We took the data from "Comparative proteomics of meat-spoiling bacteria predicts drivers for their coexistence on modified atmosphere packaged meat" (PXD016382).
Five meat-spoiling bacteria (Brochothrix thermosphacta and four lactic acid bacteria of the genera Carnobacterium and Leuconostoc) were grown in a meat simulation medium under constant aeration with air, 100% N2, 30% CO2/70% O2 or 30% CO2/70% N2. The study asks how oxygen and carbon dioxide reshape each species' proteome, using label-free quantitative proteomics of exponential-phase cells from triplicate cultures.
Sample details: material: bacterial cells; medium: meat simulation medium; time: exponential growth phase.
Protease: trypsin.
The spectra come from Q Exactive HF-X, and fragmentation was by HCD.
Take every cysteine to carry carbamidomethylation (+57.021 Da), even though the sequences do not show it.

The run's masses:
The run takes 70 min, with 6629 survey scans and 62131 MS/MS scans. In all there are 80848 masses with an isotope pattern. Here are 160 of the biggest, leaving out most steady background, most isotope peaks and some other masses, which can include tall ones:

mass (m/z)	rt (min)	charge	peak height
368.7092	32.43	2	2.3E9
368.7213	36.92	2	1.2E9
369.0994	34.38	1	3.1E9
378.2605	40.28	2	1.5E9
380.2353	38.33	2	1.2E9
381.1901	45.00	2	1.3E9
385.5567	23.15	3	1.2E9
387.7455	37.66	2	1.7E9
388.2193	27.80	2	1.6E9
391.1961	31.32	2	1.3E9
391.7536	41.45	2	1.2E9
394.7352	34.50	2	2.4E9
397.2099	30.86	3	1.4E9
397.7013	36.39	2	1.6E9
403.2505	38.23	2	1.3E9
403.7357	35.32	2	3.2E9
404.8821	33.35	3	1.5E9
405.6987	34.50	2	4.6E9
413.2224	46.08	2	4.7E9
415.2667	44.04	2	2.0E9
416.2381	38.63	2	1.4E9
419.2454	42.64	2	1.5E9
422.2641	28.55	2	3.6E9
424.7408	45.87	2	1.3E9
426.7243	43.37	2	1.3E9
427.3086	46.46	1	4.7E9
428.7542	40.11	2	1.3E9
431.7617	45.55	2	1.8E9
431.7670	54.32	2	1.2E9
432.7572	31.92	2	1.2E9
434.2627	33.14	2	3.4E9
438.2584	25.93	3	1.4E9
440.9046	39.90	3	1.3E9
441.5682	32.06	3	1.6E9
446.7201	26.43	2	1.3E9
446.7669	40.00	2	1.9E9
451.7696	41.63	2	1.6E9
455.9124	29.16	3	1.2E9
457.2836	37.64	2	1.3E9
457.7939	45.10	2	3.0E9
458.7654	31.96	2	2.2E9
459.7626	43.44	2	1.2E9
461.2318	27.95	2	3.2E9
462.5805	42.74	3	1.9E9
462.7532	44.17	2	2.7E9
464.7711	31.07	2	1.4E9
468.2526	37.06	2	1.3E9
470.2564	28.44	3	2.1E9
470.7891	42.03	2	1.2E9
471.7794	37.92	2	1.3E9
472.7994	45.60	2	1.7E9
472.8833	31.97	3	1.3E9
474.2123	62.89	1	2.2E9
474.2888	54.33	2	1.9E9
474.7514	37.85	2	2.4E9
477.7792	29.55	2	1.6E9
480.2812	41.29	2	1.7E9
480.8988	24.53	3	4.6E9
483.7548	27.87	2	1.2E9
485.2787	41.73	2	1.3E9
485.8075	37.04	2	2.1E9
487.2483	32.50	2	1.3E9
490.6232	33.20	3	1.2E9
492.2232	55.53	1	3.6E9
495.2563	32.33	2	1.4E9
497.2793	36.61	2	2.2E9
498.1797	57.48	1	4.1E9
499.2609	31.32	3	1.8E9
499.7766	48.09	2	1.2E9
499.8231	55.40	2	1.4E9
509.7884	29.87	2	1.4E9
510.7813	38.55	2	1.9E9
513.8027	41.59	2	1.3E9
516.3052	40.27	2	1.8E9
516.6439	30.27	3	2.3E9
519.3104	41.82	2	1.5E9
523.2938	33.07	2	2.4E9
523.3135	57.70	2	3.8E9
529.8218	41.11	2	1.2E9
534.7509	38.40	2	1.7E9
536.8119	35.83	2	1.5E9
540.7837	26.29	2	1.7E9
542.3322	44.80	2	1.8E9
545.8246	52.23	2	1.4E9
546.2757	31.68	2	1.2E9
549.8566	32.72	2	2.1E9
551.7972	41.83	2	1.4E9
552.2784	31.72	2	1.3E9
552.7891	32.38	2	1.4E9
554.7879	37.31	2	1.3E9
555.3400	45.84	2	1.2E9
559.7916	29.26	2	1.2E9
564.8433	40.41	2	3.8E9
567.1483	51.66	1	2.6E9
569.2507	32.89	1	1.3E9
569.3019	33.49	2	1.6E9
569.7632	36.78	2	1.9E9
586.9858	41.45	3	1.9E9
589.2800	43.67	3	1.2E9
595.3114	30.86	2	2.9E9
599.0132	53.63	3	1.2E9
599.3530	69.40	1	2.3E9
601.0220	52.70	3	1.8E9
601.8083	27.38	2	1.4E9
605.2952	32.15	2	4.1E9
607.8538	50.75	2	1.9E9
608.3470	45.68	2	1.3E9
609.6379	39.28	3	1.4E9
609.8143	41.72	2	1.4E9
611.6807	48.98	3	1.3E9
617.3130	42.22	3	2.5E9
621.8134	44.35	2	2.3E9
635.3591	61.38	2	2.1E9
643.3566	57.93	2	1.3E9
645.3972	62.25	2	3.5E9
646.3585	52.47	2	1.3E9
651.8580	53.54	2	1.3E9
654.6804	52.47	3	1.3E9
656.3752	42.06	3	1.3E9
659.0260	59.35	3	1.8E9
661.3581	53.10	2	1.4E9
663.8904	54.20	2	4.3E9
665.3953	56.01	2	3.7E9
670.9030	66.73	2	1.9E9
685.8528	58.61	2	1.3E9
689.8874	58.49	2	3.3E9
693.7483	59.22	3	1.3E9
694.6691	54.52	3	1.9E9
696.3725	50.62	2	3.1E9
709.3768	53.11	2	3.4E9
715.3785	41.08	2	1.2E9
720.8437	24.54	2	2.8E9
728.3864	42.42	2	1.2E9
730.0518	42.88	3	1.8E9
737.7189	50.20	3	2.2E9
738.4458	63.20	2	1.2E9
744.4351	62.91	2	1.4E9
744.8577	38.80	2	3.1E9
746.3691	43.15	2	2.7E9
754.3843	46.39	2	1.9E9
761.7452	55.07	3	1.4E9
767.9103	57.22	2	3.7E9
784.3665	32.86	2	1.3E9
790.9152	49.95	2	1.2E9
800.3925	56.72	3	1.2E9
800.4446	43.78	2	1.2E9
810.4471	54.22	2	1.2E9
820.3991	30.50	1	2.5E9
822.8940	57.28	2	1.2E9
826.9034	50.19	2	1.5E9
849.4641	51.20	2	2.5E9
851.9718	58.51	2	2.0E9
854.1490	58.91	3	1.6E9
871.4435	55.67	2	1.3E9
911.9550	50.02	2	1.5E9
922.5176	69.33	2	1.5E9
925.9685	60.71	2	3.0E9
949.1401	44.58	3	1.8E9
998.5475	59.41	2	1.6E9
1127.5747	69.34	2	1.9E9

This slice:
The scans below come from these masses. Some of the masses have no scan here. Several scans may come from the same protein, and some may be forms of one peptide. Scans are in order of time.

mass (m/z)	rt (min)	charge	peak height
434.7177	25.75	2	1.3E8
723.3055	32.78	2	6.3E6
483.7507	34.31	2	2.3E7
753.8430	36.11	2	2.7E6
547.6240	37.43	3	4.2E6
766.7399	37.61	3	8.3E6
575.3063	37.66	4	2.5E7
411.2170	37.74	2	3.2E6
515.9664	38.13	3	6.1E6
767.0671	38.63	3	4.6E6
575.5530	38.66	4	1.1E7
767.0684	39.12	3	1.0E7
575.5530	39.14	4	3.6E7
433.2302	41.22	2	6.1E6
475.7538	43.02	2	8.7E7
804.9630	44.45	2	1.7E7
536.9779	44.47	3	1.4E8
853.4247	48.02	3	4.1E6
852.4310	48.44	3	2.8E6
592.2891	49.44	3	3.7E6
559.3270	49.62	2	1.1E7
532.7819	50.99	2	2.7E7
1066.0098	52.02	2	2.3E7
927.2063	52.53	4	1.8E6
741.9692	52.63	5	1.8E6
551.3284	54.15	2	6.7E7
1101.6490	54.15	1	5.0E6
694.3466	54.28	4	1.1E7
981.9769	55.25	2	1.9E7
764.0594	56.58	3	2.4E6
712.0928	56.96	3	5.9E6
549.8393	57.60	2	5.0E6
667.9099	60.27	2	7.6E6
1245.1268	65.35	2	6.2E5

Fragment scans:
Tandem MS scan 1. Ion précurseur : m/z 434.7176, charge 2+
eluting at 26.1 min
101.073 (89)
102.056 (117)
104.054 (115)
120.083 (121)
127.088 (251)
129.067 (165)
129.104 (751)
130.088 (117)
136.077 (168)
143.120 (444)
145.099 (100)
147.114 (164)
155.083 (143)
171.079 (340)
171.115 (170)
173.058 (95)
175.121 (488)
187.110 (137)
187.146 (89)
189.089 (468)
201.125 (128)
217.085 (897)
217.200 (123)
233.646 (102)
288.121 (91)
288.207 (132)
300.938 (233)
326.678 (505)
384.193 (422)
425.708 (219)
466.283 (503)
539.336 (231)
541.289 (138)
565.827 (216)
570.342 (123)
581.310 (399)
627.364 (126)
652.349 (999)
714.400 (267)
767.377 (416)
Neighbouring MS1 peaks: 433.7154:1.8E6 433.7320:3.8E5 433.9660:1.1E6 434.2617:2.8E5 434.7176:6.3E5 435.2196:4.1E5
Peak annotations: no ion series assigned
Leading candidate: no confident match

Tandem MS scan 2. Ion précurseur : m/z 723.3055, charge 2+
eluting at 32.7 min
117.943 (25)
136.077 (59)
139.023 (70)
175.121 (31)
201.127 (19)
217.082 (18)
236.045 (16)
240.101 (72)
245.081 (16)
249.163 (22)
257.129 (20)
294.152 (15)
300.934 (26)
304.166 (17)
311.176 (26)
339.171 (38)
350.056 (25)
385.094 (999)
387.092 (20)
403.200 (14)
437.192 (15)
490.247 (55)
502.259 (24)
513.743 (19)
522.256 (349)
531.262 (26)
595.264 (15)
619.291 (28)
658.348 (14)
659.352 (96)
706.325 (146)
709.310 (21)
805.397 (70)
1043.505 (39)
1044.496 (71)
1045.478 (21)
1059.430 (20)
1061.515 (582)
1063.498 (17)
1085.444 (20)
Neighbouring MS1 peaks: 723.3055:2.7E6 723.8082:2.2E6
Peak annotations: no ion series assigned
Leading candidate: none found

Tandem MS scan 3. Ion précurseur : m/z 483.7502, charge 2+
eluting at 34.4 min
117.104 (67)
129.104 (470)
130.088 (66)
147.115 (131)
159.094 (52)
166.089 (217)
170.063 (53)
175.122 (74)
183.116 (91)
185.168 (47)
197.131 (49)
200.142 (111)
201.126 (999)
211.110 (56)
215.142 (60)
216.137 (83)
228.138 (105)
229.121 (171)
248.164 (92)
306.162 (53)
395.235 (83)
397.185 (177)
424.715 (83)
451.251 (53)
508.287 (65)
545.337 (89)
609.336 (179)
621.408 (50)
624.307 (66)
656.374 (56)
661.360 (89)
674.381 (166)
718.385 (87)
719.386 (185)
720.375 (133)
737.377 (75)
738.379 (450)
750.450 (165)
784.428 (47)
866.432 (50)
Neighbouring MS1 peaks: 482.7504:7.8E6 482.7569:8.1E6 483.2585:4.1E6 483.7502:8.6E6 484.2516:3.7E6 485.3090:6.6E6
Peak annotations: 147.115 y1, 508.287 y4, 609.336 y5, 738.379 y6, 229.121 b2, 129.104 y1-H2O, 130.088 y1-NH3, 545.337 y5-CH4SO, 674.381 y6-CH4SO, 720.375 y6-H2O, 211.110 b2-H2O, 201.126 a2
Leading candidate: DLETTM[+15.9949]IK (99%)
Source protein: Foldase protein PrsA (prsA, A0AAW9K647)

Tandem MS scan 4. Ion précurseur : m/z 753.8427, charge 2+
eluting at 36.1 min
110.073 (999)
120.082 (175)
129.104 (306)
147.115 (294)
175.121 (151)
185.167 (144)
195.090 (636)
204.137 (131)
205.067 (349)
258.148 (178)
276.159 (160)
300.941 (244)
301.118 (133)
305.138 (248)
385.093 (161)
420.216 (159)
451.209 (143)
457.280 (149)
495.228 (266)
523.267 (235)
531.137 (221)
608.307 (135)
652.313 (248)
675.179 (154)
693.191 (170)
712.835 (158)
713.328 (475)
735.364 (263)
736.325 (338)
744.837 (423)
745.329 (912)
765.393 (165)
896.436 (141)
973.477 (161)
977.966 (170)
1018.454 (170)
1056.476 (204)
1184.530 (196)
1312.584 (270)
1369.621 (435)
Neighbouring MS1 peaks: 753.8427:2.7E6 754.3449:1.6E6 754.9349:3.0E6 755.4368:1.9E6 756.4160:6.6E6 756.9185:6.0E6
Peak annotations: 175.121 y1, 523.267 y4, 652.313 y5, 765.393 y6, 896.436 y7, 1056.476 y8, 1184.530 y9, 1312.584 y10, 1369.621 y11, 195.090 b2, 451.209 b4, 305.138 b3-H2O, 744.837 parent-H2O^2, 745.329 parent-NH3^2, 110.073 H immonium, 120.082 F immonium
Leading candidate: HGQQCMIESNFR (99%)
Source protein: Acetyltransferase (RAK27_12915, A0AAW9JVF7)

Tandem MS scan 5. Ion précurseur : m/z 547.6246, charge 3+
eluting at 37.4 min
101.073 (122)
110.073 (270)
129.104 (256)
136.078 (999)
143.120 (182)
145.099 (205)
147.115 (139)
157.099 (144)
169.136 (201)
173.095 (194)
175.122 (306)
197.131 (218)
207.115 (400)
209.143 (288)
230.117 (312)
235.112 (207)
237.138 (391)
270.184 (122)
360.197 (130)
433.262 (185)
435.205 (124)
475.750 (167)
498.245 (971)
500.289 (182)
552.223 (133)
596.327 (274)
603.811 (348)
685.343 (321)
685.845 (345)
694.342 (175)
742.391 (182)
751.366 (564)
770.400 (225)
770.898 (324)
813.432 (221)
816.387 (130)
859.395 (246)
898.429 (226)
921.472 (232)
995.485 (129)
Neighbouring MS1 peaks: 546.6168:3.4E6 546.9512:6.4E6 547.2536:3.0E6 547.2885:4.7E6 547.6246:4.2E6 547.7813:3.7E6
Peak annotations: 175.122 y1, 500.289 y4, 742.391 y6, 813.432 y7, 475.750 y8^2, 603.811 y11^2, 685.343 y12^2, 770.400 y14^2, 157.099 b2, 270.184 b3, 596.327 y5-H2O, 129.104 a2, 101.073 Q immonium, 110.073 H immonium, 136.078 Y immonium, 685.845 y12^2 13C, 770.898 y14^2 13C
Leading candidate: VGLYAANHAQNPIDR via the M+2 peak (99%)
Source protein: Acetyltransferase (RAK27_12915, A0AAW9JVF7)

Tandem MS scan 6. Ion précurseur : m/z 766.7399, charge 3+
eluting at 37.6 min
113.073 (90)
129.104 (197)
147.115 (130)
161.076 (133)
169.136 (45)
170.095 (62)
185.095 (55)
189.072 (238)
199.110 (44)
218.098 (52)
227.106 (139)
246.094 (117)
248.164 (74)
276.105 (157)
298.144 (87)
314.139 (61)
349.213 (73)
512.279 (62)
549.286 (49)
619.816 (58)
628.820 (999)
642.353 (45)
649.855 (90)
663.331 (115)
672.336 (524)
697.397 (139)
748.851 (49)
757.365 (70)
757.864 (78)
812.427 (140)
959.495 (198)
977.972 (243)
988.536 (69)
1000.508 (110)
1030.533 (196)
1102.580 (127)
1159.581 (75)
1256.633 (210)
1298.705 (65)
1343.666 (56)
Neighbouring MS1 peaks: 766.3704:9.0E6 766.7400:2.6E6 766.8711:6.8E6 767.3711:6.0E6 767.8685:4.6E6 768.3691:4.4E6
Peak annotations: 147.115 y1, 988.536 y9, 1102.580 y10, 1298.705 y12, 649.855 y12^2, 642.353 b6, 1000.508 b9, 549.286 b10^2, 129.104 y1-H2O, 199.110 b4-NH3^2
Leading candidate: LKDGEVTQEPVNGSNGYHIIK (90%)
Source protein: Foldase protein PrsA (prsA, A0AAW9K647)
Probably mixed in: GMSPEAFDGKYTTK (2+, m/z 766.37): 189.072 b2, 248.164 y2, 276.105 b3, 349.213 y3, 512.279 y4, 697.397 y6, 812.427 y7, 959.495 y8, 1030.533 y9, 1159.581 y10, 1256.633 y11, 1343.666 y12

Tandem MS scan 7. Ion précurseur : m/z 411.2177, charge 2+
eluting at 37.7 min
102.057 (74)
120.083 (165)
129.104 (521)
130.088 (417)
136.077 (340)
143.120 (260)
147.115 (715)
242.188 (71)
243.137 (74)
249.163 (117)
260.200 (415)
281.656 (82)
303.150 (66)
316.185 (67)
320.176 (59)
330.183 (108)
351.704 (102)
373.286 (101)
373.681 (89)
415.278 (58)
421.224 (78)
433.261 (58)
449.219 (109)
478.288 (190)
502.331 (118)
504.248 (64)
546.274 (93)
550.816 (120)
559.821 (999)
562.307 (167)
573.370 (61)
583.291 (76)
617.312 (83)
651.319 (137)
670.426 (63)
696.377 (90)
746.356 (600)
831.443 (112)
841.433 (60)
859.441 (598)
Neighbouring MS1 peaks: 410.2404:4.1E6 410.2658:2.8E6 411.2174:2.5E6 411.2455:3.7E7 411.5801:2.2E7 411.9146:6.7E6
Peak annotations: 147.115 y1, 504.248 y4, 651.319 y5, 130.088 y1-NH3, 143.120 a2, 120.083 F immonium
Leading candidate: GLFDQNK (60%)
Source protein: MBL fold metallo-hydrolase (RAK27_10175, A0AAW9JTX6), if the peptide is right

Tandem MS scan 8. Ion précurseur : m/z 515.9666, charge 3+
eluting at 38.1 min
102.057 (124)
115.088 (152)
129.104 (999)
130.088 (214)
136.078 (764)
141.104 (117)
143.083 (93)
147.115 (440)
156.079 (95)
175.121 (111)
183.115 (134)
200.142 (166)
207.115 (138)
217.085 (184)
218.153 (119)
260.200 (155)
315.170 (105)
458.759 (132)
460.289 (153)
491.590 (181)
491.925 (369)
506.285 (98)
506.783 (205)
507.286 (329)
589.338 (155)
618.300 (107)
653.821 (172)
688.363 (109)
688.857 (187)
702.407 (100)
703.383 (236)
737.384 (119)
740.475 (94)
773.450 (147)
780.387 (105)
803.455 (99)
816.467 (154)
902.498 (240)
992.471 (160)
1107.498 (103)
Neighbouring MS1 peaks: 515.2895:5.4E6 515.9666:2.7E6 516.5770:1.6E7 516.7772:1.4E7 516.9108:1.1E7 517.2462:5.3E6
Peak annotations: 147.115 y1, 740.475 y7, 702.407 y13^2, 143.083 b2, 130.088 y1-NH3, 115.088 a2, 136.078 Y immonium
Leading candidate: AAGEVYSKPIVIGNK (55%); KSSLQEQIATKNAK (15%)
More than one sequence is compatible with the scan.
Source protein: Acetyltransferase (RAK27_12915, A0AAW9JVF7), if the peptide is right

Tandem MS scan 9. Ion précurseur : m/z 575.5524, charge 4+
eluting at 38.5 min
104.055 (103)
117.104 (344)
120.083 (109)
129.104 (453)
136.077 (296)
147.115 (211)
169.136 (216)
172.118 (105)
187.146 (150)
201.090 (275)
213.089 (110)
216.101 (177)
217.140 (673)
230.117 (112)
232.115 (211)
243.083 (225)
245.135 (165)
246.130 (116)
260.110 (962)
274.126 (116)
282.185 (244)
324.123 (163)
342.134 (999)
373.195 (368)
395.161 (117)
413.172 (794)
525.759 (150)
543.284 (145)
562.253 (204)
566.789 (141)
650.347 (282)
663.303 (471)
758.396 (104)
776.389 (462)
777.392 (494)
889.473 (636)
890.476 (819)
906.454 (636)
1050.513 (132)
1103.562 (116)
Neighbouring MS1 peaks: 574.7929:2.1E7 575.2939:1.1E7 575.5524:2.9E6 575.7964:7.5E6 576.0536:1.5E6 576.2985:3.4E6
Peak annotations: 147.115 y1, 187.146 y3^2, 1103.562 y10, 650.347 y12^2, 543.284 b5, 129.104 y1-H2O, 136.077 Y immonium
Leading candidate: LKDGEVTQEPVN[+0.9840]GSNGYHIIK (35%); LKDGEVTQEPVNGSN[+0.9840]GYHIIK (30%)
Same sequence; the site is what is uncertain.
Source protein: Foldase protein PrsA (prsA, A0AAW9K647), if the peptide is right

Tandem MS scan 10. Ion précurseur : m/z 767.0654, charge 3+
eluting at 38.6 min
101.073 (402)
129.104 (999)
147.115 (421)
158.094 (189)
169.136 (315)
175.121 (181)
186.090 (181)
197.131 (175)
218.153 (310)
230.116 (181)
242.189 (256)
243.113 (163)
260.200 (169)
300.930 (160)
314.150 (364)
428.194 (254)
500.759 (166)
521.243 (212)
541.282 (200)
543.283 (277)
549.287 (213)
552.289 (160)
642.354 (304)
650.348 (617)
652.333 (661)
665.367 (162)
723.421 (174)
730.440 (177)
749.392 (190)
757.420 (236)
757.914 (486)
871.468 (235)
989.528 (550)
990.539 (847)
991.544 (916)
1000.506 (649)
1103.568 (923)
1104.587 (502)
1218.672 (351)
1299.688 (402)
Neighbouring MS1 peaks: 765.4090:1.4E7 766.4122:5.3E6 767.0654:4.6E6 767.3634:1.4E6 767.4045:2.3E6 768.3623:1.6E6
Compared with scan 6, this peptide measures about 0.98 Da heavier. The peaks in common include scan 6's b6, b9, b10^2 and y1. Moved by the same mass, divided by the ion's charge: that scan's y9 to 989.528, y10 to 1103.568, y12 to 1299.688, y12^2 to 650.348.
Peak annotations: 147.115 y1, 260.200 y2, 730.440 y6, 989.528 y9, 1103.568 y10, 552.289 y10^2, 1299.688 y12, 650.348 y12^2, 242.189 b2, 543.283 b5, 642.354 b6, 871.468 b8, 1000.506 b9, 500.759 b9^2, 549.287 b10^2, 129.104 y1-H2O, 101.073 Q immonium
Leading candidate: LKDGEVTQEPVNGSN[+0.9840]GYHIIK (85%)
Source protein: Foldase protein PrsA (prsA, A0AAW9K647)

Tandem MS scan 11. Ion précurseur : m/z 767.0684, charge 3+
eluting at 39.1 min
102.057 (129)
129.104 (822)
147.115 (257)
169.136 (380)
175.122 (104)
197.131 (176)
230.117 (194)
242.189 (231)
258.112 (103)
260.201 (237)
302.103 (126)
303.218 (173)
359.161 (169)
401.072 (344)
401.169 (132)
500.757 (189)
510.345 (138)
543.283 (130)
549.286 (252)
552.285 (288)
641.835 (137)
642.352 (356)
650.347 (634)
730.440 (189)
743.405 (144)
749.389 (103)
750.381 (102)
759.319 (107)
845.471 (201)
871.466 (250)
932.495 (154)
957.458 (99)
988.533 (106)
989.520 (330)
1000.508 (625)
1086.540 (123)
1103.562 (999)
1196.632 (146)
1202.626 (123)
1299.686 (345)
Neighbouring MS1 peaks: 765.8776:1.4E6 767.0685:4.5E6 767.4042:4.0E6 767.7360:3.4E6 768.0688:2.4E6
Same precursor as scan 10 and at about the same time. The peaks in common include that scan's y1, y2, y6, y9, y10, y10^2, y12 and y12^2.
Peak annotations: 147.115 y1, 260.201 y2, 510.345 y4, 730.440 y6, 845.471 y7, 932.495 y8, 989.520 y9, 1103.562 y10, 552.285 y10^2, 1202.626 y11, 1299.686 y12, 650.347 y12^2, 242.189 b2, 543.283 b5, 642.352 b6, 743.405 b7, 871.466 b8, 1000.508 b9, 500.757 b9^2, 549.286 b10^2, 1196.632 b11, 129.104 y1-H2O, 1086.540 y10-NH3, 641.835 y12-NH3^2, 169.136 int. PV-CO, 197.131 int. PV, 230.117 int. TQ, 258.112 int. QE, 302.103 int. DGE, 359.161 int. TQE, 401.169 int. DGEV, 102.057 E immonium
Leading candidate: LKDGEVTQEPVNGSN[+0.9840]GYHIIK (98%)
Source protein: Foldase protein PrsA (prsA, A0AAW9K647)

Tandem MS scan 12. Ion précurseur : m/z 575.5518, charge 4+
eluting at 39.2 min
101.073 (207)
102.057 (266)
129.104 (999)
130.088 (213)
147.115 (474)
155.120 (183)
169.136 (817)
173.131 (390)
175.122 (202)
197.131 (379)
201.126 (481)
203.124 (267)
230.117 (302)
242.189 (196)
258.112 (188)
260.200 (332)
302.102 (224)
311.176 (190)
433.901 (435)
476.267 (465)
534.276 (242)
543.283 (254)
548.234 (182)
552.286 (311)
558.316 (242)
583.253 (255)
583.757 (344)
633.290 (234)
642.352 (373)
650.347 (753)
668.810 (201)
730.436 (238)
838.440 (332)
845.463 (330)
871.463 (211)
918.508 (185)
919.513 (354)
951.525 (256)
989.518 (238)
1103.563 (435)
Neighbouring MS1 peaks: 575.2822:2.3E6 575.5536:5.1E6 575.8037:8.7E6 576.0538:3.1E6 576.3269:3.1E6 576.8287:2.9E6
Same neutral mass as scan 10, in a different charge state. The peaks in common include that scan's b8, y1, y2, y6, y9, y10, y10^2 and y12^2.
Peak annotations: 147.115 y1, 260.200 y2, 730.436 y6, 845.463 y7, 989.518 y9, 1103.563 y10, 552.286 y10^2, 650.347 y12^2, 433.901 y12^3, 242.189 b2, 543.283 b5, 642.352 b6, 871.463 b8, 129.104 y1-H2O, 130.088 y1-NH3, 302.102 int. DGE, 311.176 int. PVN, 101.073 Q immonium, 102.057 E immonium
Leading candidate: LKDGEVTQEPVNGSN[+0.9840]GYHIIK (98%)
Source protein: Foldase protein PrsA (prsA, A0AAW9K647)

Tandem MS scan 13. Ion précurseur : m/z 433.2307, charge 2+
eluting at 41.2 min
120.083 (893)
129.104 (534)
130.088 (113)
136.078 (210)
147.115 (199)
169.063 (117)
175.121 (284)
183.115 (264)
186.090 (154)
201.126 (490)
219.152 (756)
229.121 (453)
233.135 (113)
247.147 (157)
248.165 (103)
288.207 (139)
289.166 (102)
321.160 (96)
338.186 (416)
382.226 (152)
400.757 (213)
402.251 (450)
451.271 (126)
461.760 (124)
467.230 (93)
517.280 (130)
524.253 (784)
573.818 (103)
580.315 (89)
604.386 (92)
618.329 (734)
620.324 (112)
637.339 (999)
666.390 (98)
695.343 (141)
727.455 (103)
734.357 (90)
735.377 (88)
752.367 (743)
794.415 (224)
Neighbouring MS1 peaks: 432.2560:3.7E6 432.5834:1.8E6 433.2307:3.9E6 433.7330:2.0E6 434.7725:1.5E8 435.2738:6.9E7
Peak annotations: 175.121 y1, 338.186 y2, 467.230 y3, 524.253 y4, 637.339 y5, 752.367 y6, 229.121 b2, 321.160 y2-NH3, 734.357 y6-H2O, 201.126 a2, 136.078 Y immonium
Leading candidate: LDLGEYR (90%)

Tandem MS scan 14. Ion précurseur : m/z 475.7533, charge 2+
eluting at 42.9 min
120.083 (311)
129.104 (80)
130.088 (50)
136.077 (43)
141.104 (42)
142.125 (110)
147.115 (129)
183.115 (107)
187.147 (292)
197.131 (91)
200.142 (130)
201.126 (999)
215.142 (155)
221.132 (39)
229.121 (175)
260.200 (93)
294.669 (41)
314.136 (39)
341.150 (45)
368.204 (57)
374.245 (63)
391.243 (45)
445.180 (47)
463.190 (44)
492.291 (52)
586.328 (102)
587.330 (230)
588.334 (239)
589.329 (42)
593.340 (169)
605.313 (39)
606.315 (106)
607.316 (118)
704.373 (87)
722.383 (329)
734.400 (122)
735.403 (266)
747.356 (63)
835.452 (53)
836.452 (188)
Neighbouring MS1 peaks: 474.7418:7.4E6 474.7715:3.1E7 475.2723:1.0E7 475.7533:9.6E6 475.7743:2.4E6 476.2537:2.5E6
Against scan 3, the neutral mass is about 15.99 Da lighter. Recurring here: scan 3's b2 and y1. Moved by the same mass: scan 3's y4 to 492.291, y5 to 593.340, y6 to 722.383.
Peak annotations: 147.115 y1, 260.200 y2, 391.243 y3, 492.291 y4, 593.340 y5, 722.383 y6, 229.121 b2, 129.104 y1-H2O, 130.088 y1-NH3, 704.373 y6-H2O, 201.126 a2, 463.190 int. ETTM
Leading candidate: DLETTMIK (99%)
Source protein: Foldase protein PrsA (prsA, A0AAW9K647)

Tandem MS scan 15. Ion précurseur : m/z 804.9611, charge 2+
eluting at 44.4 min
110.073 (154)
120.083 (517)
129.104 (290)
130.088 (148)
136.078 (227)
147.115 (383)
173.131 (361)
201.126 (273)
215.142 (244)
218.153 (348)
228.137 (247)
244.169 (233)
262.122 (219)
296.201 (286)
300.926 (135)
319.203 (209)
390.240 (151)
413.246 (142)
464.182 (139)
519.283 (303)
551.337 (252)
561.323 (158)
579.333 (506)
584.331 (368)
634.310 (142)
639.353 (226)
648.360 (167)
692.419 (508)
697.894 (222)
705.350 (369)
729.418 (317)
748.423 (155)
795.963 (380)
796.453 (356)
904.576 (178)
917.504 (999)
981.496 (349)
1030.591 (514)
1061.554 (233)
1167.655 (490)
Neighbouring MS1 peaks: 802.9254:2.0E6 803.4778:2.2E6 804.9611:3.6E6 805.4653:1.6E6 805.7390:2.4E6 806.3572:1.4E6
Peak annotations: 147.115 y1, 218.153 y2, 319.203 y3, 390.240 y4, 519.283 y5, 634.310 y6, 705.350 y7, 917.504 y9, 1030.591 y10, 1167.655 y11, 584.331 y11^2, 648.360 y12^2, 697.894 y13^2, 748.423 y14^2, 215.142 b2, 579.333 b5, 692.419 b6, 904.576 b8, 129.104 y1-H2O, 130.088 y1-NH3, 201.126 y2-NH3, 639.353 y12-H2O^2, 296.201 b3-H2O, 561.323 b5-H2O, 551.337 a5, 795.963 parent-H2O^2, 796.453 parent-NH3^2, 228.137 int. VQ, 110.073 H immonium
Leading candidate: LTVQHILVADEATAK (99%)
Source protein: Foldase protein PrsA (prsA, A0AAW9K647)

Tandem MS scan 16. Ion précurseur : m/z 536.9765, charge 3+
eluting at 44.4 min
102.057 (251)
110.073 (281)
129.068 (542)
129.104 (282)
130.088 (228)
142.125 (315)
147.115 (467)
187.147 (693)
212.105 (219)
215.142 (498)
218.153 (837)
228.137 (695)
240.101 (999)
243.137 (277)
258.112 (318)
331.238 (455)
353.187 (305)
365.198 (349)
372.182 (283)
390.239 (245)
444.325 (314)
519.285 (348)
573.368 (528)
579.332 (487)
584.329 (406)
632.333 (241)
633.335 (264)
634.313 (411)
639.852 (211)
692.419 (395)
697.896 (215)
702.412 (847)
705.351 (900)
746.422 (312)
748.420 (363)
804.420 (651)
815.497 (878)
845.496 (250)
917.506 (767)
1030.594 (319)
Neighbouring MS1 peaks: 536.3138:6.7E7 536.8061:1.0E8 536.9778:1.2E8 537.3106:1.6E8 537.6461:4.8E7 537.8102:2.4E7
Same neutral mass as scan 15, in a different charge state and at about the same time. Shared peaks include that scan's y5, y6, y7, y9, y10, y11^2, y13^2 and y14^2.
Peak annotations: 147.115 y1, 218.153 y2, 390.239 y4, 519.285 y5, 634.313 y6, 705.351 y7, 804.420 y8, 917.506 y9, 1030.594 y10, 584.329 y11^2, 697.896 y13^2, 748.420 y14^2, 215.142 b2, 579.332 b5, 692.419 b6, 129.104 y1-H2O, 130.088 y1-NH3, 639.852 y12-NH3^2, 187.147 a2, 228.137 int. VQ, 365.198 int. VQH, 102.057 E immonium, 110.073 H immonium
Leading candidate: LTVQHILVADEATAK (99%)
Source protein: Foldase protein PrsA (prsA, A0AAW9K647)

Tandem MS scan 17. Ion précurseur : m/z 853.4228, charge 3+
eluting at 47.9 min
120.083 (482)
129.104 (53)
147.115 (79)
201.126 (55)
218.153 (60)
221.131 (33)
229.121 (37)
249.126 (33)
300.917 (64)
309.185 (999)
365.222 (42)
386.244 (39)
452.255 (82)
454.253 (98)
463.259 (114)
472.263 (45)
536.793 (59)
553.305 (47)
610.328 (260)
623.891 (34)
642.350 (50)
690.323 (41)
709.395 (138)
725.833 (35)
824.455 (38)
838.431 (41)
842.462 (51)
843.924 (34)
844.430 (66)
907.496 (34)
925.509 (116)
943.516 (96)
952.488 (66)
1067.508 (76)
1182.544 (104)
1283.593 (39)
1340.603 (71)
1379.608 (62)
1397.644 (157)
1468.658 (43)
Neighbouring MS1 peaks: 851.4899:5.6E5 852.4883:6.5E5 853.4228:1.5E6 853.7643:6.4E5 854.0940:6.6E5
Peak annotations: 147.115 y1, 218.153 y2, 365.222 y3, 452.255 y4, 553.305 y5, 610.328 y6, 709.395 y7, 838.431 y8, 952.488 y9, 1067.508 y10, 1182.544 y11, 1283.593 y12, 1340.603 y13, 1397.644 y14, 1468.658 y15, 229.121 b2, 642.350 b6, 842.462 b8, 943.516 b9, 472.263 b9^2, 129.104 y1-H2O, 1379.608 y14-H2O, 690.323 y14-H2O^2, 725.833 y15-H2O^2, 824.455 b8-H2O, 925.509 b9-H2O, 463.259 b9-H2O^2, 536.793 b10-H2O^2, 201.126 a2, 221.131 int. TF-CO, 249.126 int. TF, 120.083 F immonium
Leading candidate: EVAKDVSITFAGGTDDNEVGTSFAK (99%)
Source protein: phosphoenolpyruvate--glycerone phosphotransferase (dhaM, A0AAW9K1T7)

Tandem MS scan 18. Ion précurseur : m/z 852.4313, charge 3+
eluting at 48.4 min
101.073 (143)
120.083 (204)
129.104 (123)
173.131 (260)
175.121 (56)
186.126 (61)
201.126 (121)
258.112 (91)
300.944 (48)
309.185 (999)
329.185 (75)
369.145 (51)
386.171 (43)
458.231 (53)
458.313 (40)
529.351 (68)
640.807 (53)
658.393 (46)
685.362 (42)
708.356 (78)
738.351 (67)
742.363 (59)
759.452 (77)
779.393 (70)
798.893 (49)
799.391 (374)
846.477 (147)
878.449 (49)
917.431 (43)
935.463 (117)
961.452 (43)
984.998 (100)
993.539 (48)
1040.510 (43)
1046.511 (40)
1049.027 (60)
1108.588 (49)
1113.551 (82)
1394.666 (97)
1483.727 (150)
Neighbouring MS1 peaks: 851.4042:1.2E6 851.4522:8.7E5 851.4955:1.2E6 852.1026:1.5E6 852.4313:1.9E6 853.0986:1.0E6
Peak annotations: 175.121 y1, 458.313 y4, 529.351 y5, 658.393 y6, 759.452 y7, 846.477 y8, 993.539 y9, 1108.588 y10, 1483.727 y13, 742.363 y13^2, 878.449 y16^2, 935.463 y17^2, 984.998 y18^2, 1049.027 y19^2, 1113.551 y20^2, 201.126 b2, 329.185 b3, 458.231 b4, 685.362 b6, 1040.510 y19-NH3^2, 173.131 a2, 186.126 int. GK, 258.112 int. QE, 386.171 int. QEQ, 101.073 Q immonium, 120.083 F immonium
Leading candidate: SLQEQVNSGKPYDDFSTEAVLAR via the M+1 peak (99%)
Source protein: Acetyltransferase (RAK27_12915, A0AAW9JVF7)

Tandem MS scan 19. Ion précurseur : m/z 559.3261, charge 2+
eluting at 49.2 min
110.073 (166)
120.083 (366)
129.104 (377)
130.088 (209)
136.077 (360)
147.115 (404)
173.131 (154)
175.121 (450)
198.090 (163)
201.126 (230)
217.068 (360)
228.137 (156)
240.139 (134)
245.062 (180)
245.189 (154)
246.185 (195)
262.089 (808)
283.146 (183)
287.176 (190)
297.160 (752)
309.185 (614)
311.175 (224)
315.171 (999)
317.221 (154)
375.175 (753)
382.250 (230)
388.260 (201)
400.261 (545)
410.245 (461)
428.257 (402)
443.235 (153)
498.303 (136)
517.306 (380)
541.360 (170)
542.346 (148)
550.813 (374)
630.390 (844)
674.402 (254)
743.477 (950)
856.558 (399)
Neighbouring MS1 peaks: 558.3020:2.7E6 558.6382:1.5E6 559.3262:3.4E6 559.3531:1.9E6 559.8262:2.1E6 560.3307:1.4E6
Peak annotations: 147.115 y1, 246.185 y2, 317.221 y3, 388.260 y4, 517.306 y5, 630.390 y6, 743.477 y7, 856.558 y8, 262.089 b2, 375.175 b3, 129.104 y1-H2O, 130.088 y1-NH3, 198.090 b2-CH4SO, 245.062 b2-NH3, 311.175 b3-CH4SO, 550.813 parent-NH3^2, 228.137 int. NL
Leading candidate: M[+15.9949]NLLIEAAVK (99%)
Source protein: Foldase protein PrsA (prsA, A0AAW9K647)

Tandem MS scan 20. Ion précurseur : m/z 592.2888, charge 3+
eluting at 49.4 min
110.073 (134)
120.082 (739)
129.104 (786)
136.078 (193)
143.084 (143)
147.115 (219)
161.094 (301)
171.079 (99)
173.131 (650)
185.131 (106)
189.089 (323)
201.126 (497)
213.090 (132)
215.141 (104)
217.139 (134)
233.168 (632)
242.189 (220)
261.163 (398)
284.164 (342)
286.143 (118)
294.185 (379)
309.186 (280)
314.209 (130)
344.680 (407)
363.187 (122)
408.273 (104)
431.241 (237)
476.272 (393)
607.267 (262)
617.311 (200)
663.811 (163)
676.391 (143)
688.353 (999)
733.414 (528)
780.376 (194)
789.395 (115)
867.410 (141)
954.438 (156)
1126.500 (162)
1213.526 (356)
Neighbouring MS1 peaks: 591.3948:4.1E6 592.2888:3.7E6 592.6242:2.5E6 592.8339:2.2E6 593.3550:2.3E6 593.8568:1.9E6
Peak annotations: 147.115 y1, 294.185 y2, 431.241 y3, 617.311 y5, 780.376 y6, 867.410 y7, 954.438 y8, 1126.500 y10, 1213.526 y11, 607.267 y11^2, 663.811 y12^2, 189.089 b2, 129.104 y1-H2O, 171.079 b2-H2O, 284.164 b3-H2O, 161.094 a2, 173.131 int. SL-CO, 201.126 int. SL, 233.168 int. LF-CO, 261.163 int. LF, 110.073 H immonium, 120.082 F immonium, 136.078 Y immonium
Leading candidate: TSLFLSGDSSYADHFK (99%)
Source protein: MBL fold metallo-hydrolase (RAK27_10175, A0AAW9JTX6)

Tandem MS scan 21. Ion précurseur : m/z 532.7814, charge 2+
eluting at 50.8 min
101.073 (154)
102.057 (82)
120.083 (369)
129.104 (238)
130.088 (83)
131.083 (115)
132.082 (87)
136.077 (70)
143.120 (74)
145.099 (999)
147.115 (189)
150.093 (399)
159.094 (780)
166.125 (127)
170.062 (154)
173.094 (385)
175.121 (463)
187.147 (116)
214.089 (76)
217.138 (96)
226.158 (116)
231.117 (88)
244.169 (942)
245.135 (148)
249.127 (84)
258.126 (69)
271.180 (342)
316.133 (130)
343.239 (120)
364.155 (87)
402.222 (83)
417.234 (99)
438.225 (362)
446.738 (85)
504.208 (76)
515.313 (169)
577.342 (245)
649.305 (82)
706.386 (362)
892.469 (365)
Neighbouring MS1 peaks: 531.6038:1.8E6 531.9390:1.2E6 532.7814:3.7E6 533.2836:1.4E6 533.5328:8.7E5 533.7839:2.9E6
Peak annotations: 147.115 y1, 244.169 y2, 343.239 y3, 577.342 y5, 706.386 y6, 892.469 y7, 446.738 y7^2, 173.094 b2, 129.104 y1-H2O, 130.088 y1-NH3, 226.158 y2-H2O, 438.225 y7-NH3^2, 145.099 a2, 258.126 int. AW, 316.133 int. WE, 364.155 int. ESF, 102.057 E immonium, 120.083 F immonium, 159.094 W immonium
Leading candidate: TAWESFVPK (99%)
Source protein: Foldase protein PrsA (prsA, A0AAW9K647)

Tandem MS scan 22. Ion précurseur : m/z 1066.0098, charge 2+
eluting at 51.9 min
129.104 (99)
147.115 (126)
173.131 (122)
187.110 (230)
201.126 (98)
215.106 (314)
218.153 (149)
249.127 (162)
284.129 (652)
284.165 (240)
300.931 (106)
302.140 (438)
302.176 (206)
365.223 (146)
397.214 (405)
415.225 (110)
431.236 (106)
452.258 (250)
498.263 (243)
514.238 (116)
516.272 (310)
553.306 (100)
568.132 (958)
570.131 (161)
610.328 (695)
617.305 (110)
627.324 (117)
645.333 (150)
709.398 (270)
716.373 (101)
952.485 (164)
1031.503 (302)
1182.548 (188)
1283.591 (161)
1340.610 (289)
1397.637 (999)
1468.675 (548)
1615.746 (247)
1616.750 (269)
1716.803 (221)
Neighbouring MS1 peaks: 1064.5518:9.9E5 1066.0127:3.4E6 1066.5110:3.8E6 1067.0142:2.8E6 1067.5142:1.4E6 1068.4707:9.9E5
Compared with scan 17, this peptide measures about 427.24 Da lighter. Recurring here: that scan's y6, y7, y9, y11, y12, y13, y14 and y15. Shifted by that mass: that scan's b6 to 215.106 (b2 here), b8 to 415.225 (b4 here), b9 to 516.272 (b5 here).
Peak annotations: 147.115 y1, 218.153 y2, 365.223 y3, 452.258 y4, 553.306 y5, 610.328 y6, 709.398 y7, 952.485 y9, 1182.548 y11, 1283.591 y12, 1340.610 y13, 1397.637 y14, 1468.675 y15, 1615.746 y16, 1716.803 y17, 215.106 b2, 302.140 b3, 415.225 b4, 516.272 b5, 129.104 y1-H2O, 201.126 y2-NH3, 284.129 b3-H2O, 397.214 b4-H2O, 498.263 b5-H2O, 645.333 b6-H2O, 716.373 b7-H2O, 187.110 a2, 249.127 int. TF, 284.165 int. SIT-H2O, 302.176 int. SIT, 1616.750 y16 13C
Leading candidate: DVSITFAGGTDDNEVGTSFAK (99%)
Source protein: phosphoenolpyruvate--glycerone phosphotransferase (dhaM, A0AAW9K1T7)

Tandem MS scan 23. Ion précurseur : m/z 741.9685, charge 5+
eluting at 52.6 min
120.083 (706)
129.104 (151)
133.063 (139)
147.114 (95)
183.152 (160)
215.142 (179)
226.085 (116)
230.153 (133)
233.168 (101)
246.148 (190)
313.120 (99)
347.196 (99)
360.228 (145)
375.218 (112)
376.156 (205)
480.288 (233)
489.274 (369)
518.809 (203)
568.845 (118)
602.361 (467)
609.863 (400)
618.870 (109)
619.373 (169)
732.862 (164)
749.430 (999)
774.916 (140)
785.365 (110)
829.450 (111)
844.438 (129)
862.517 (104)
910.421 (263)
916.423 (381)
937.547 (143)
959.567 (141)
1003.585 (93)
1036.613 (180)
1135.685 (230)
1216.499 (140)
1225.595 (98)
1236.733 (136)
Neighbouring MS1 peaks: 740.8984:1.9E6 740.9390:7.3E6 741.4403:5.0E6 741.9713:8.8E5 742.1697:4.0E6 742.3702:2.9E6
Peak annotations: 147.114 y1, 360.228 y4, 489.274 y5, 602.361 y6, 749.430 y7, 375.218 y7^2, 862.517 y8, 959.567 y9, 480.288 y9^2, 916.423 b25^3, 129.104 y1-H2O, 226.085 b2-H2O, 313.120 b3-H2O, 1216.499 b12-NH3, 376.156 int. PYD, 120.083 F immonium
Leading candidate: ENSLDTGSKEDGGKLPEFDHNTPYDPLFIEAAAK (60%)
Source protein: Foldase protein PrsA (prsA, A0AAW9K647), if the peptide is right

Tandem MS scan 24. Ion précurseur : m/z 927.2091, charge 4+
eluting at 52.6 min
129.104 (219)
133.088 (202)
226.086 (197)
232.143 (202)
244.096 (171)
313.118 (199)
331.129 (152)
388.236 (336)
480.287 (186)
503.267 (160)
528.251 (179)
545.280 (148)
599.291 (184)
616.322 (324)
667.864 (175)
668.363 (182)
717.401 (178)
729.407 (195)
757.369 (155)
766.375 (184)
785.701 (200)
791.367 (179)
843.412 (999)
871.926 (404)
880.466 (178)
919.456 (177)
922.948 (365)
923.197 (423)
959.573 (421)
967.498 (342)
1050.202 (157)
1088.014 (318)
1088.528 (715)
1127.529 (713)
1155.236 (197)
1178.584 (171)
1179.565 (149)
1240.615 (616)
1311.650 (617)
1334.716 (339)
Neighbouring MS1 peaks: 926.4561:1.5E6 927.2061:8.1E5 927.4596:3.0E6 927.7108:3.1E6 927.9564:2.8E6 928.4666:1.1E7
Peak annotations: 959.573 y9, 480.287 y9^2, 1334.716 y12, 667.864 y12^2, 244.096 b2, 331.129 b3, 766.375 b15^2, 791.367 b22^3, 129.104 y1-H2O, 226.086 b2-H2O, 313.118 b3-H2O, 757.369 b15-H2O^2, 922.948 parent-NH3^4, 668.363 y12^2 13C, 923.197 parent-NH3^4 13C
Leading candidate: ENSLDTGSKEDGGKLPEFDHNTPYDPLFIEAAAK (60%)
Source protein: Foldase protein PrsA (prsA, A0AAW9K647), if the peptide is right

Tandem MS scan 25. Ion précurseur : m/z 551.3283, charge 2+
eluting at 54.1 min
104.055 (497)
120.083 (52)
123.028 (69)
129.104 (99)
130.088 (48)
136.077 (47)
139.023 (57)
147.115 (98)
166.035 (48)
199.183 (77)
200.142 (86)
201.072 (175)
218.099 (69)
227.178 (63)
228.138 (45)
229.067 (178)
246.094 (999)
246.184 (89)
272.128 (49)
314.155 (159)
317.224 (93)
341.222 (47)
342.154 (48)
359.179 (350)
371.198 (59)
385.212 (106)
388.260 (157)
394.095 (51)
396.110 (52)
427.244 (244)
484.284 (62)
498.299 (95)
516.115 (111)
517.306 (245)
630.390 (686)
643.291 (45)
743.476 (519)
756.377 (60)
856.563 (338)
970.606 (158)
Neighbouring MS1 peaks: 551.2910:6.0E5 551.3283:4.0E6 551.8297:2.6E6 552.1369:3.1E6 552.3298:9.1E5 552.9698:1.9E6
Relative to scan 19, this peptide measures about 16.00 Da lighter. Shared peaks include scan 19's y1, y2, y3, y4, y5, y6, y7 and y8. Moved by the same mass: scan 19's b2 to 246.094, b3 to 359.179.
Peak annotations: 147.115 y1, 246.184 y2, 317.224 y3, 388.260 y4, 517.306 y5, 630.390 y6, 743.476 y7, 856.563 y8, 970.606 y9, 246.094 b2, 359.179 b3, 129.104 y1-H2O, 130.088 y1-NH3, 229.067 b2-NH3, 342.154 b3-NH3, 218.099 a2, 199.183 int. LL-CO, 200.142 int. NL-CO, 227.178 int. LL, 228.138 int. NL, 272.128 int. EAA, 341.222 int. NLL, 371.198 int. EAAV, 385.212 int. IEAA, 104.055 M immonium
Leading candidate: MNLLIEAAVK (99%)
Source protein: Foldase protein PrsA (prsA, A0AAW9K647)

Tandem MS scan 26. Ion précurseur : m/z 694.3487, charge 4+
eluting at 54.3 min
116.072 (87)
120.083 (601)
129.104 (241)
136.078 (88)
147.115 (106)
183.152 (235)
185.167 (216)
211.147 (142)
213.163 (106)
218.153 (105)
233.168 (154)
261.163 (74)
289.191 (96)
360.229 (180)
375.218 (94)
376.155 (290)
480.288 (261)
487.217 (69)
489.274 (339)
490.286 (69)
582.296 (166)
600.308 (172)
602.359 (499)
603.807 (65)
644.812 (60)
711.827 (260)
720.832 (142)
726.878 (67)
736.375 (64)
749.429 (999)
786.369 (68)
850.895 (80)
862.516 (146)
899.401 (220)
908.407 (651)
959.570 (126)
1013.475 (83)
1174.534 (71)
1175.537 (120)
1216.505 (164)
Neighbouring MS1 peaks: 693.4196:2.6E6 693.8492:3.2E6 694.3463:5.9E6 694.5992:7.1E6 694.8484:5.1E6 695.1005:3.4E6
Peak annotations: 147.115 y1, 218.153 y2, 289.191 y3, 360.229 y4, 489.274 y5, 602.359 y6, 749.429 y7, 375.218 y7^2, 862.516 y8, 959.570 y9, 480.288 y9^2, 487.217 b5, 600.308 b6, 720.832 b13^2, 850.895 b15^2, 908.407 b16^2, 1013.475 b18^2, 129.104 y1-H2O, 582.296 b6-H2O, 711.827 b13-H2O^2, 899.401 b16-H2O^2, 183.152 int. LP-CO, 211.147 int. LP, 233.168 int. LF-CO, 261.163 int. LF, 376.155 int. PYD, 120.083 F immonium, 136.078 Y immonium
Leading candidate: EDGGKLPEFDHNTPYDPLFIEAAAK (99%)
Source protein: Foldase protein PrsA (prsA, A0AAW9K647)

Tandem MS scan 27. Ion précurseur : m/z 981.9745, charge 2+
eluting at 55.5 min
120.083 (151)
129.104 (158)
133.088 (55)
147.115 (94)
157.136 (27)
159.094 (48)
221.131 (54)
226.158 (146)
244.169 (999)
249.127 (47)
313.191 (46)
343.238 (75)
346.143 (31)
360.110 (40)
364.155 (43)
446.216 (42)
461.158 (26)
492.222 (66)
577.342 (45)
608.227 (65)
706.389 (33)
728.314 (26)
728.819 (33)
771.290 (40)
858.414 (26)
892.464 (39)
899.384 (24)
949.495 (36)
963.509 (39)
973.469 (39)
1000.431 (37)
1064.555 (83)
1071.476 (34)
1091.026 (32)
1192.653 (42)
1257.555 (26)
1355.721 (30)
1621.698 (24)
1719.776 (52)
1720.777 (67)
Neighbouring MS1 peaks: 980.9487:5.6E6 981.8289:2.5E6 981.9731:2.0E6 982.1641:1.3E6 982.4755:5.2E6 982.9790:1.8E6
Against scan 21, the neutral mass is about 898.39 Da heavier. Recurring here: that scan's y1, y2, y3, y5, y6 and y7. Moved by the same mass: scan 21's b2 to 1071.476 (b9 here).
Peak annotations: 147.115 y1, 244.169 y2, 343.238 y3, 577.342 y5, 706.389 y6, 892.464 y7, 963.509 y8, 1064.555 y9, 1192.653 y10, 1355.721 y11, 249.127 b2, 364.155 b3, 608.227 b5, 771.290 b6, 899.384 b7, 1000.431 b8, 1071.476 b9, 1257.555 b10, 1719.776 b14, 129.104 y1-H2O, 226.158 y2-H2O, 346.143 b3-H2O, 728.314 b12-H2O^2, 221.131 a2, 360.110 int. DED, 461.158 int. TDED, 120.083 F immonium, 159.094 W immonium, 728.819 b12-H2O^2 13C, 1720.777 b14 13C
Leading candidate: FTDEDYKTAWESFVPK (99%)
Source protein: Foldase protein PrsA (prsA, A0AAW9K647)

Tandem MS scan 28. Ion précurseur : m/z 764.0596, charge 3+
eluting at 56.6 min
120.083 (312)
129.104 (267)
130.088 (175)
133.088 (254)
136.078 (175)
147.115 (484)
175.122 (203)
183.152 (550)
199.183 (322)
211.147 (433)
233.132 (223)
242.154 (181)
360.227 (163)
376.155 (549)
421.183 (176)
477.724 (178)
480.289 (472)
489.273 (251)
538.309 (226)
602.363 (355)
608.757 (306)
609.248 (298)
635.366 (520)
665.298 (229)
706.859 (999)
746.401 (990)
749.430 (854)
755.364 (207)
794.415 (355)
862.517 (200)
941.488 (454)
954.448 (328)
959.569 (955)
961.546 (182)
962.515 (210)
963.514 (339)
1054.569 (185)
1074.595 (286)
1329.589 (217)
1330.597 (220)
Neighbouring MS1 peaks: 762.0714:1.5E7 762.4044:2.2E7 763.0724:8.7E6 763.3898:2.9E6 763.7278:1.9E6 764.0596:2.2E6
Peak annotations: 147.115 y1, 360.227 y4, 489.273 y5, 602.363 y6, 749.430 y7, 862.517 y8, 959.569 y9, 480.289 y9^2, 1074.595 y10, 211.147 b2, 954.448 b8, 477.724 b8^2, 1329.589 b11, 665.298 b11^2, 129.104 y1-H2O, 130.088 y1-NH3, 183.152 a2, 376.155 int. PYD, 120.083 F immonium, 136.078 Y immonium, 1330.597 b11 13C
Leading candidate: LPEFDHNTPYDPLFIEAAAK via the M+2 peak (90%)
Source protein: Foldase protein PrsA (prsA, A0AAW9K647)

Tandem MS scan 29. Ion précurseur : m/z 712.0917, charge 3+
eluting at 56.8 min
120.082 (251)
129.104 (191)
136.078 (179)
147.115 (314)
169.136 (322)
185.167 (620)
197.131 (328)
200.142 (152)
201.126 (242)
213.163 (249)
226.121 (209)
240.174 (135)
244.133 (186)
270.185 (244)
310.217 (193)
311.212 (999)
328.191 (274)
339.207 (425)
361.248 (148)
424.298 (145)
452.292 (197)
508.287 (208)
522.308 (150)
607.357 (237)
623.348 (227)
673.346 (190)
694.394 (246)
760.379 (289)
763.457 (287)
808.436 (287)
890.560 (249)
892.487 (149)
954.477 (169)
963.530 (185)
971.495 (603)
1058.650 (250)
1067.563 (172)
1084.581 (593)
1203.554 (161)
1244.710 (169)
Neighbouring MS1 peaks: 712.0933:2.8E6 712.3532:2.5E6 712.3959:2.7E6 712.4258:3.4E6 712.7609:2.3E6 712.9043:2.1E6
Peak annotations: 147.115 y1, 508.287 y4, 607.357 y5, 892.487 y8, 963.530 y9, 1244.710 y12, 270.185 b3, 890.560 b9, 1058.650 b11, 129.104 y1-H2O
Leading candidate: LGVVVVSHVPAIAEGVVTLM[+15.9949]K (90%)
Source protein: phosphoenolpyruvate--glycerone phosphotransferase (dhaM, A0AAW9K1T7)

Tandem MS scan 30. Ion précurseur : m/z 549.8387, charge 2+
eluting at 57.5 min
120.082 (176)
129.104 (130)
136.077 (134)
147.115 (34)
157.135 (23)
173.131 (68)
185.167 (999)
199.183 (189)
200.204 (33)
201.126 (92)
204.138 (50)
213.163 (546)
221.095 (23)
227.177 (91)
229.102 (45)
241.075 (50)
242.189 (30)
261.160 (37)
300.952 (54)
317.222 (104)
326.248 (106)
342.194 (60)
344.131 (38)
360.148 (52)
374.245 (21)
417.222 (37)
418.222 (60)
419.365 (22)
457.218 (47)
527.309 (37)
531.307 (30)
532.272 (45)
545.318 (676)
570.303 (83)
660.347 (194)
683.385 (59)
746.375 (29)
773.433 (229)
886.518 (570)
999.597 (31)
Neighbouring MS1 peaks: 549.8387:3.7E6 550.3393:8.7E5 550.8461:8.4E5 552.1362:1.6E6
Peak annotations: 147.115 y1, 204.138 y2, 317.222 y3, 545.318 y5, 660.347 y6, 773.433 y7, 886.518 y8, 999.597 y9, 213.163 b2, 326.248 b3, 129.104 y1-H2O, 185.167 a2, 199.183 int. IL-CO, 227.177 int. IL, 229.102 int. PM, 344.131 int. DPM, 457.218 int. LDPM
Leading candidate: VILLDPMLGK (99%)
Source protein: MBL fold metallo-hydrolase (RAK27_10175, A0AAW9JTX6)

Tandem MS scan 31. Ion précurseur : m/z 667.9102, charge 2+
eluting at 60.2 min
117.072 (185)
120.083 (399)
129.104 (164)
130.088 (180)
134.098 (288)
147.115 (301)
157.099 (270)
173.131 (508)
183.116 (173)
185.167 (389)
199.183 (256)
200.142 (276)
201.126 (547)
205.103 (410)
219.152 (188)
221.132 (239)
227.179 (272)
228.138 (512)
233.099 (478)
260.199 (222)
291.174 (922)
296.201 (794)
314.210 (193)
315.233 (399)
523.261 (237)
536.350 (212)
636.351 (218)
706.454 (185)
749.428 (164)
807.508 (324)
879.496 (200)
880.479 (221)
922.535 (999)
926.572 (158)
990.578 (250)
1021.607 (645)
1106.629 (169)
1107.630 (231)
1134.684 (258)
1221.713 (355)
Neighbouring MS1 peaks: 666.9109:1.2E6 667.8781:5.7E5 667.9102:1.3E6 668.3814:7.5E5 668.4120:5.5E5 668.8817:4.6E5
Peak annotations: 147.115 y1, 260.199 y2, 536.350 y4, 706.454 y6, 807.508 y7, 922.535 y8, 1021.607 y9, 1134.684 y10, 1221.713 y11, 201.126 b2, 314.210 b3, 129.104 y1-H2O, 130.088 y1-NH3, 183.116 b2-H2O, 296.201 b3-H2O, 173.131 a2, 199.183 int. IL-CO, 227.179 int. IL
Leading candidate: ISLVDTGIYILK (99%)
Source protein: MBL fold metallo-hydrolase (RAK27_10175, A0AAW9JTX6)

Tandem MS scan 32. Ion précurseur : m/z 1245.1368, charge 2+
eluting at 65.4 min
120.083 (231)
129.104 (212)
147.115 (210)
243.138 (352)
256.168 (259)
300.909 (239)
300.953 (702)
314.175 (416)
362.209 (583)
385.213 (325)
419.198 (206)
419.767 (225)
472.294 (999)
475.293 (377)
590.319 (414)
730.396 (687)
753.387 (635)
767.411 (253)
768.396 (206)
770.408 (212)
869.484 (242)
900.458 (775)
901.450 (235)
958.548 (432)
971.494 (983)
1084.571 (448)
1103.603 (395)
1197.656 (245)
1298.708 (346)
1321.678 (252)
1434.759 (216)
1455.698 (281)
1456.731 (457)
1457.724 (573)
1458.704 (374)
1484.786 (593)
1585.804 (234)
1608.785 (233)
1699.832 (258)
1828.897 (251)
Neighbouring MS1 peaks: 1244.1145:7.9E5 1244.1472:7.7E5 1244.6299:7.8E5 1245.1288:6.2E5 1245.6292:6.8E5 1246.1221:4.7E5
Peak annotations: 147.115 y1, 362.209 y4, 475.293 y5, 590.319 y6, 753.387 y7, 900.458 y8, 971.494 y9, 1084.571 y10, 1197.656 y11, 1298.708 y12, 1484.786 y14, 1585.804 y15, 1828.897 y17, 243.138 b2, 314.175 b3, 385.213 b4, 129.104 y1-H2O, 419.198 int. EAAF, 120.083 F immonium
Leading candidate: IEAAFEENTGETLLAFYDLGSAK (90%)
Source protein: phosphoenolpyruvate--glycerone phosphotransferase (dhaM, A0AAW9K1T7)

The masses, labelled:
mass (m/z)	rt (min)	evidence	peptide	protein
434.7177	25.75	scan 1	unassigned	-
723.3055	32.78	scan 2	unassigned	-
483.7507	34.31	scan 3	DLETTM[+15.9949]IK	prsA
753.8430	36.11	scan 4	HGQQCMIESNFR	Acetyltransferase (A0AAW9JVF7)
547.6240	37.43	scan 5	VGLYAANHAQNPIDR via the M+2 peak	Acetyltransferase (A0AAW9JVF7)
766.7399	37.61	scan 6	LKDGEVTQEPVNGSNGYHIIK	prsA
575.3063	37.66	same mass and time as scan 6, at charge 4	LKDGEVTQEPVNGSNGYHIIK	prsA
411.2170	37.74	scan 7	GLFDQNK (uncertain)	MBL fold metallo-hydrolase (A0AAW9JTX6), if the peptide is right
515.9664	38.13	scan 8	AAGEVYSKPIVIGNK (uncertain)	Acetyltransferase (A0AAW9JVF7), if the peptide is right
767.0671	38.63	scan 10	LKDGEVTQEPVNGSN[+0.9840]GYHIIK	prsA
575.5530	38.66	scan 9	LKDGEVTQEPVN[+0.9840]GSNGYHIIK (only a guess)	prsA, if the peptide is right
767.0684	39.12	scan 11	LKDGEVTQEPVNGSN[+0.9840]GYHIIK	prsA
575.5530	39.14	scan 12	LKDGEVTQEPVNGSN[+0.9840]GYHIIK	prsA
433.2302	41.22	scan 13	LDLGEYR	-
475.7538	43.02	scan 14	DLETTMIK	prsA
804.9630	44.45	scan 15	LTVQHILVADEATAK	prsA
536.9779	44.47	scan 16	LTVQHILVADEATAK	prsA
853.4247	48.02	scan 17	EVAKDVSITFAGGTDDNEVGTSFAK	dhaM
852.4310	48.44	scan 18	SLQEQVNSGKPYDDFSTEAVLAR via the M+1 peak	Acetyltransferase (A0AAW9JVF7)
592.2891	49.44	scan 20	TSLFLSGDSSYADHFK	MBL fold metallo-hydrolase (A0AAW9JTX6)
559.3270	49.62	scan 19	M[+15.9949]NLLIEAAVK	prsA
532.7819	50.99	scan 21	TAWESFVPK	prsA
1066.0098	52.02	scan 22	DVSITFAGGTDDNEVGTSFAK	dhaM
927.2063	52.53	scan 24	ENSLDTGSKEDGGKLPEFDHNTPYDPLFIEAAAK (uncertain)	prsA, if the peptide is right
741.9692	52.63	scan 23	ENSLDTGSKEDGGKLPEFDHNTPYDPLFIEAAAK (uncertain)	prsA, if the peptide is right
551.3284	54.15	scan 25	MNLLIEAAVK	prsA
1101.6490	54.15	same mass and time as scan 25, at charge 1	MNLLIEAAVK	prsA
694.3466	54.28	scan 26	EDGGKLPEFDHNTPYDPLFIEAAAK	prsA
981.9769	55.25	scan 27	FTDEDYKTAWESFVPK	prsA
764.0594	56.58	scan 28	LPEFDHNTPYDPLFIEAAAK via the M+2 peak	prsA
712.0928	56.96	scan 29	LGVVVVSHVPAIAEGVVTLM[+15.9949]K	dhaM
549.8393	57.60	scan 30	VILLDPMLGK	MBL fold metallo-hydrolase (A0AAW9JTX6)
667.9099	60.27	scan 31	ISLVDTGIYILK	MBL fold metallo-hydrolase (A0AAW9JTX6)
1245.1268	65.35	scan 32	IEAAFEENTGETLLAFYDLGSAK	dhaM

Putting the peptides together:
- Scans 3, 6, 10, 11, 12, 14, 15, 16, 19, 21, 25, 26, 27 and 28: 8 peptides of Foldase protein PrsA (prsA, A0AAW9K647). These scans cover residues 109-118, 123-153, 180-225 and 241-248 of its 313 residues. Scans 9, 23 and 24 may belong here too.
- Scans 4, 5 and 18: 3 peptides of Acetyltransferase (RAK27_12915, A0AAW9JVF7). These scans cover residues 2-24, 56-67 and 106-120 of its 186 residues. Scan 8 may belong here too.
- Scans 17, 22, 29 and 32: 4 peptides of phosphoenolpyruvate--glycerone phosphotransferase (dhaM, A0AAW9K1T7). These scans cover residues 4-72 of its 123 residues.
- Scans 20, 30 and 31: 3 peptides of MBL fold metallo-hydrolase (RAK27_10175, A0AAW9JTX6). These scans cover residues 6-17, 65-74 and 195-210 of its 313 residues. Scan 7 may belong here too.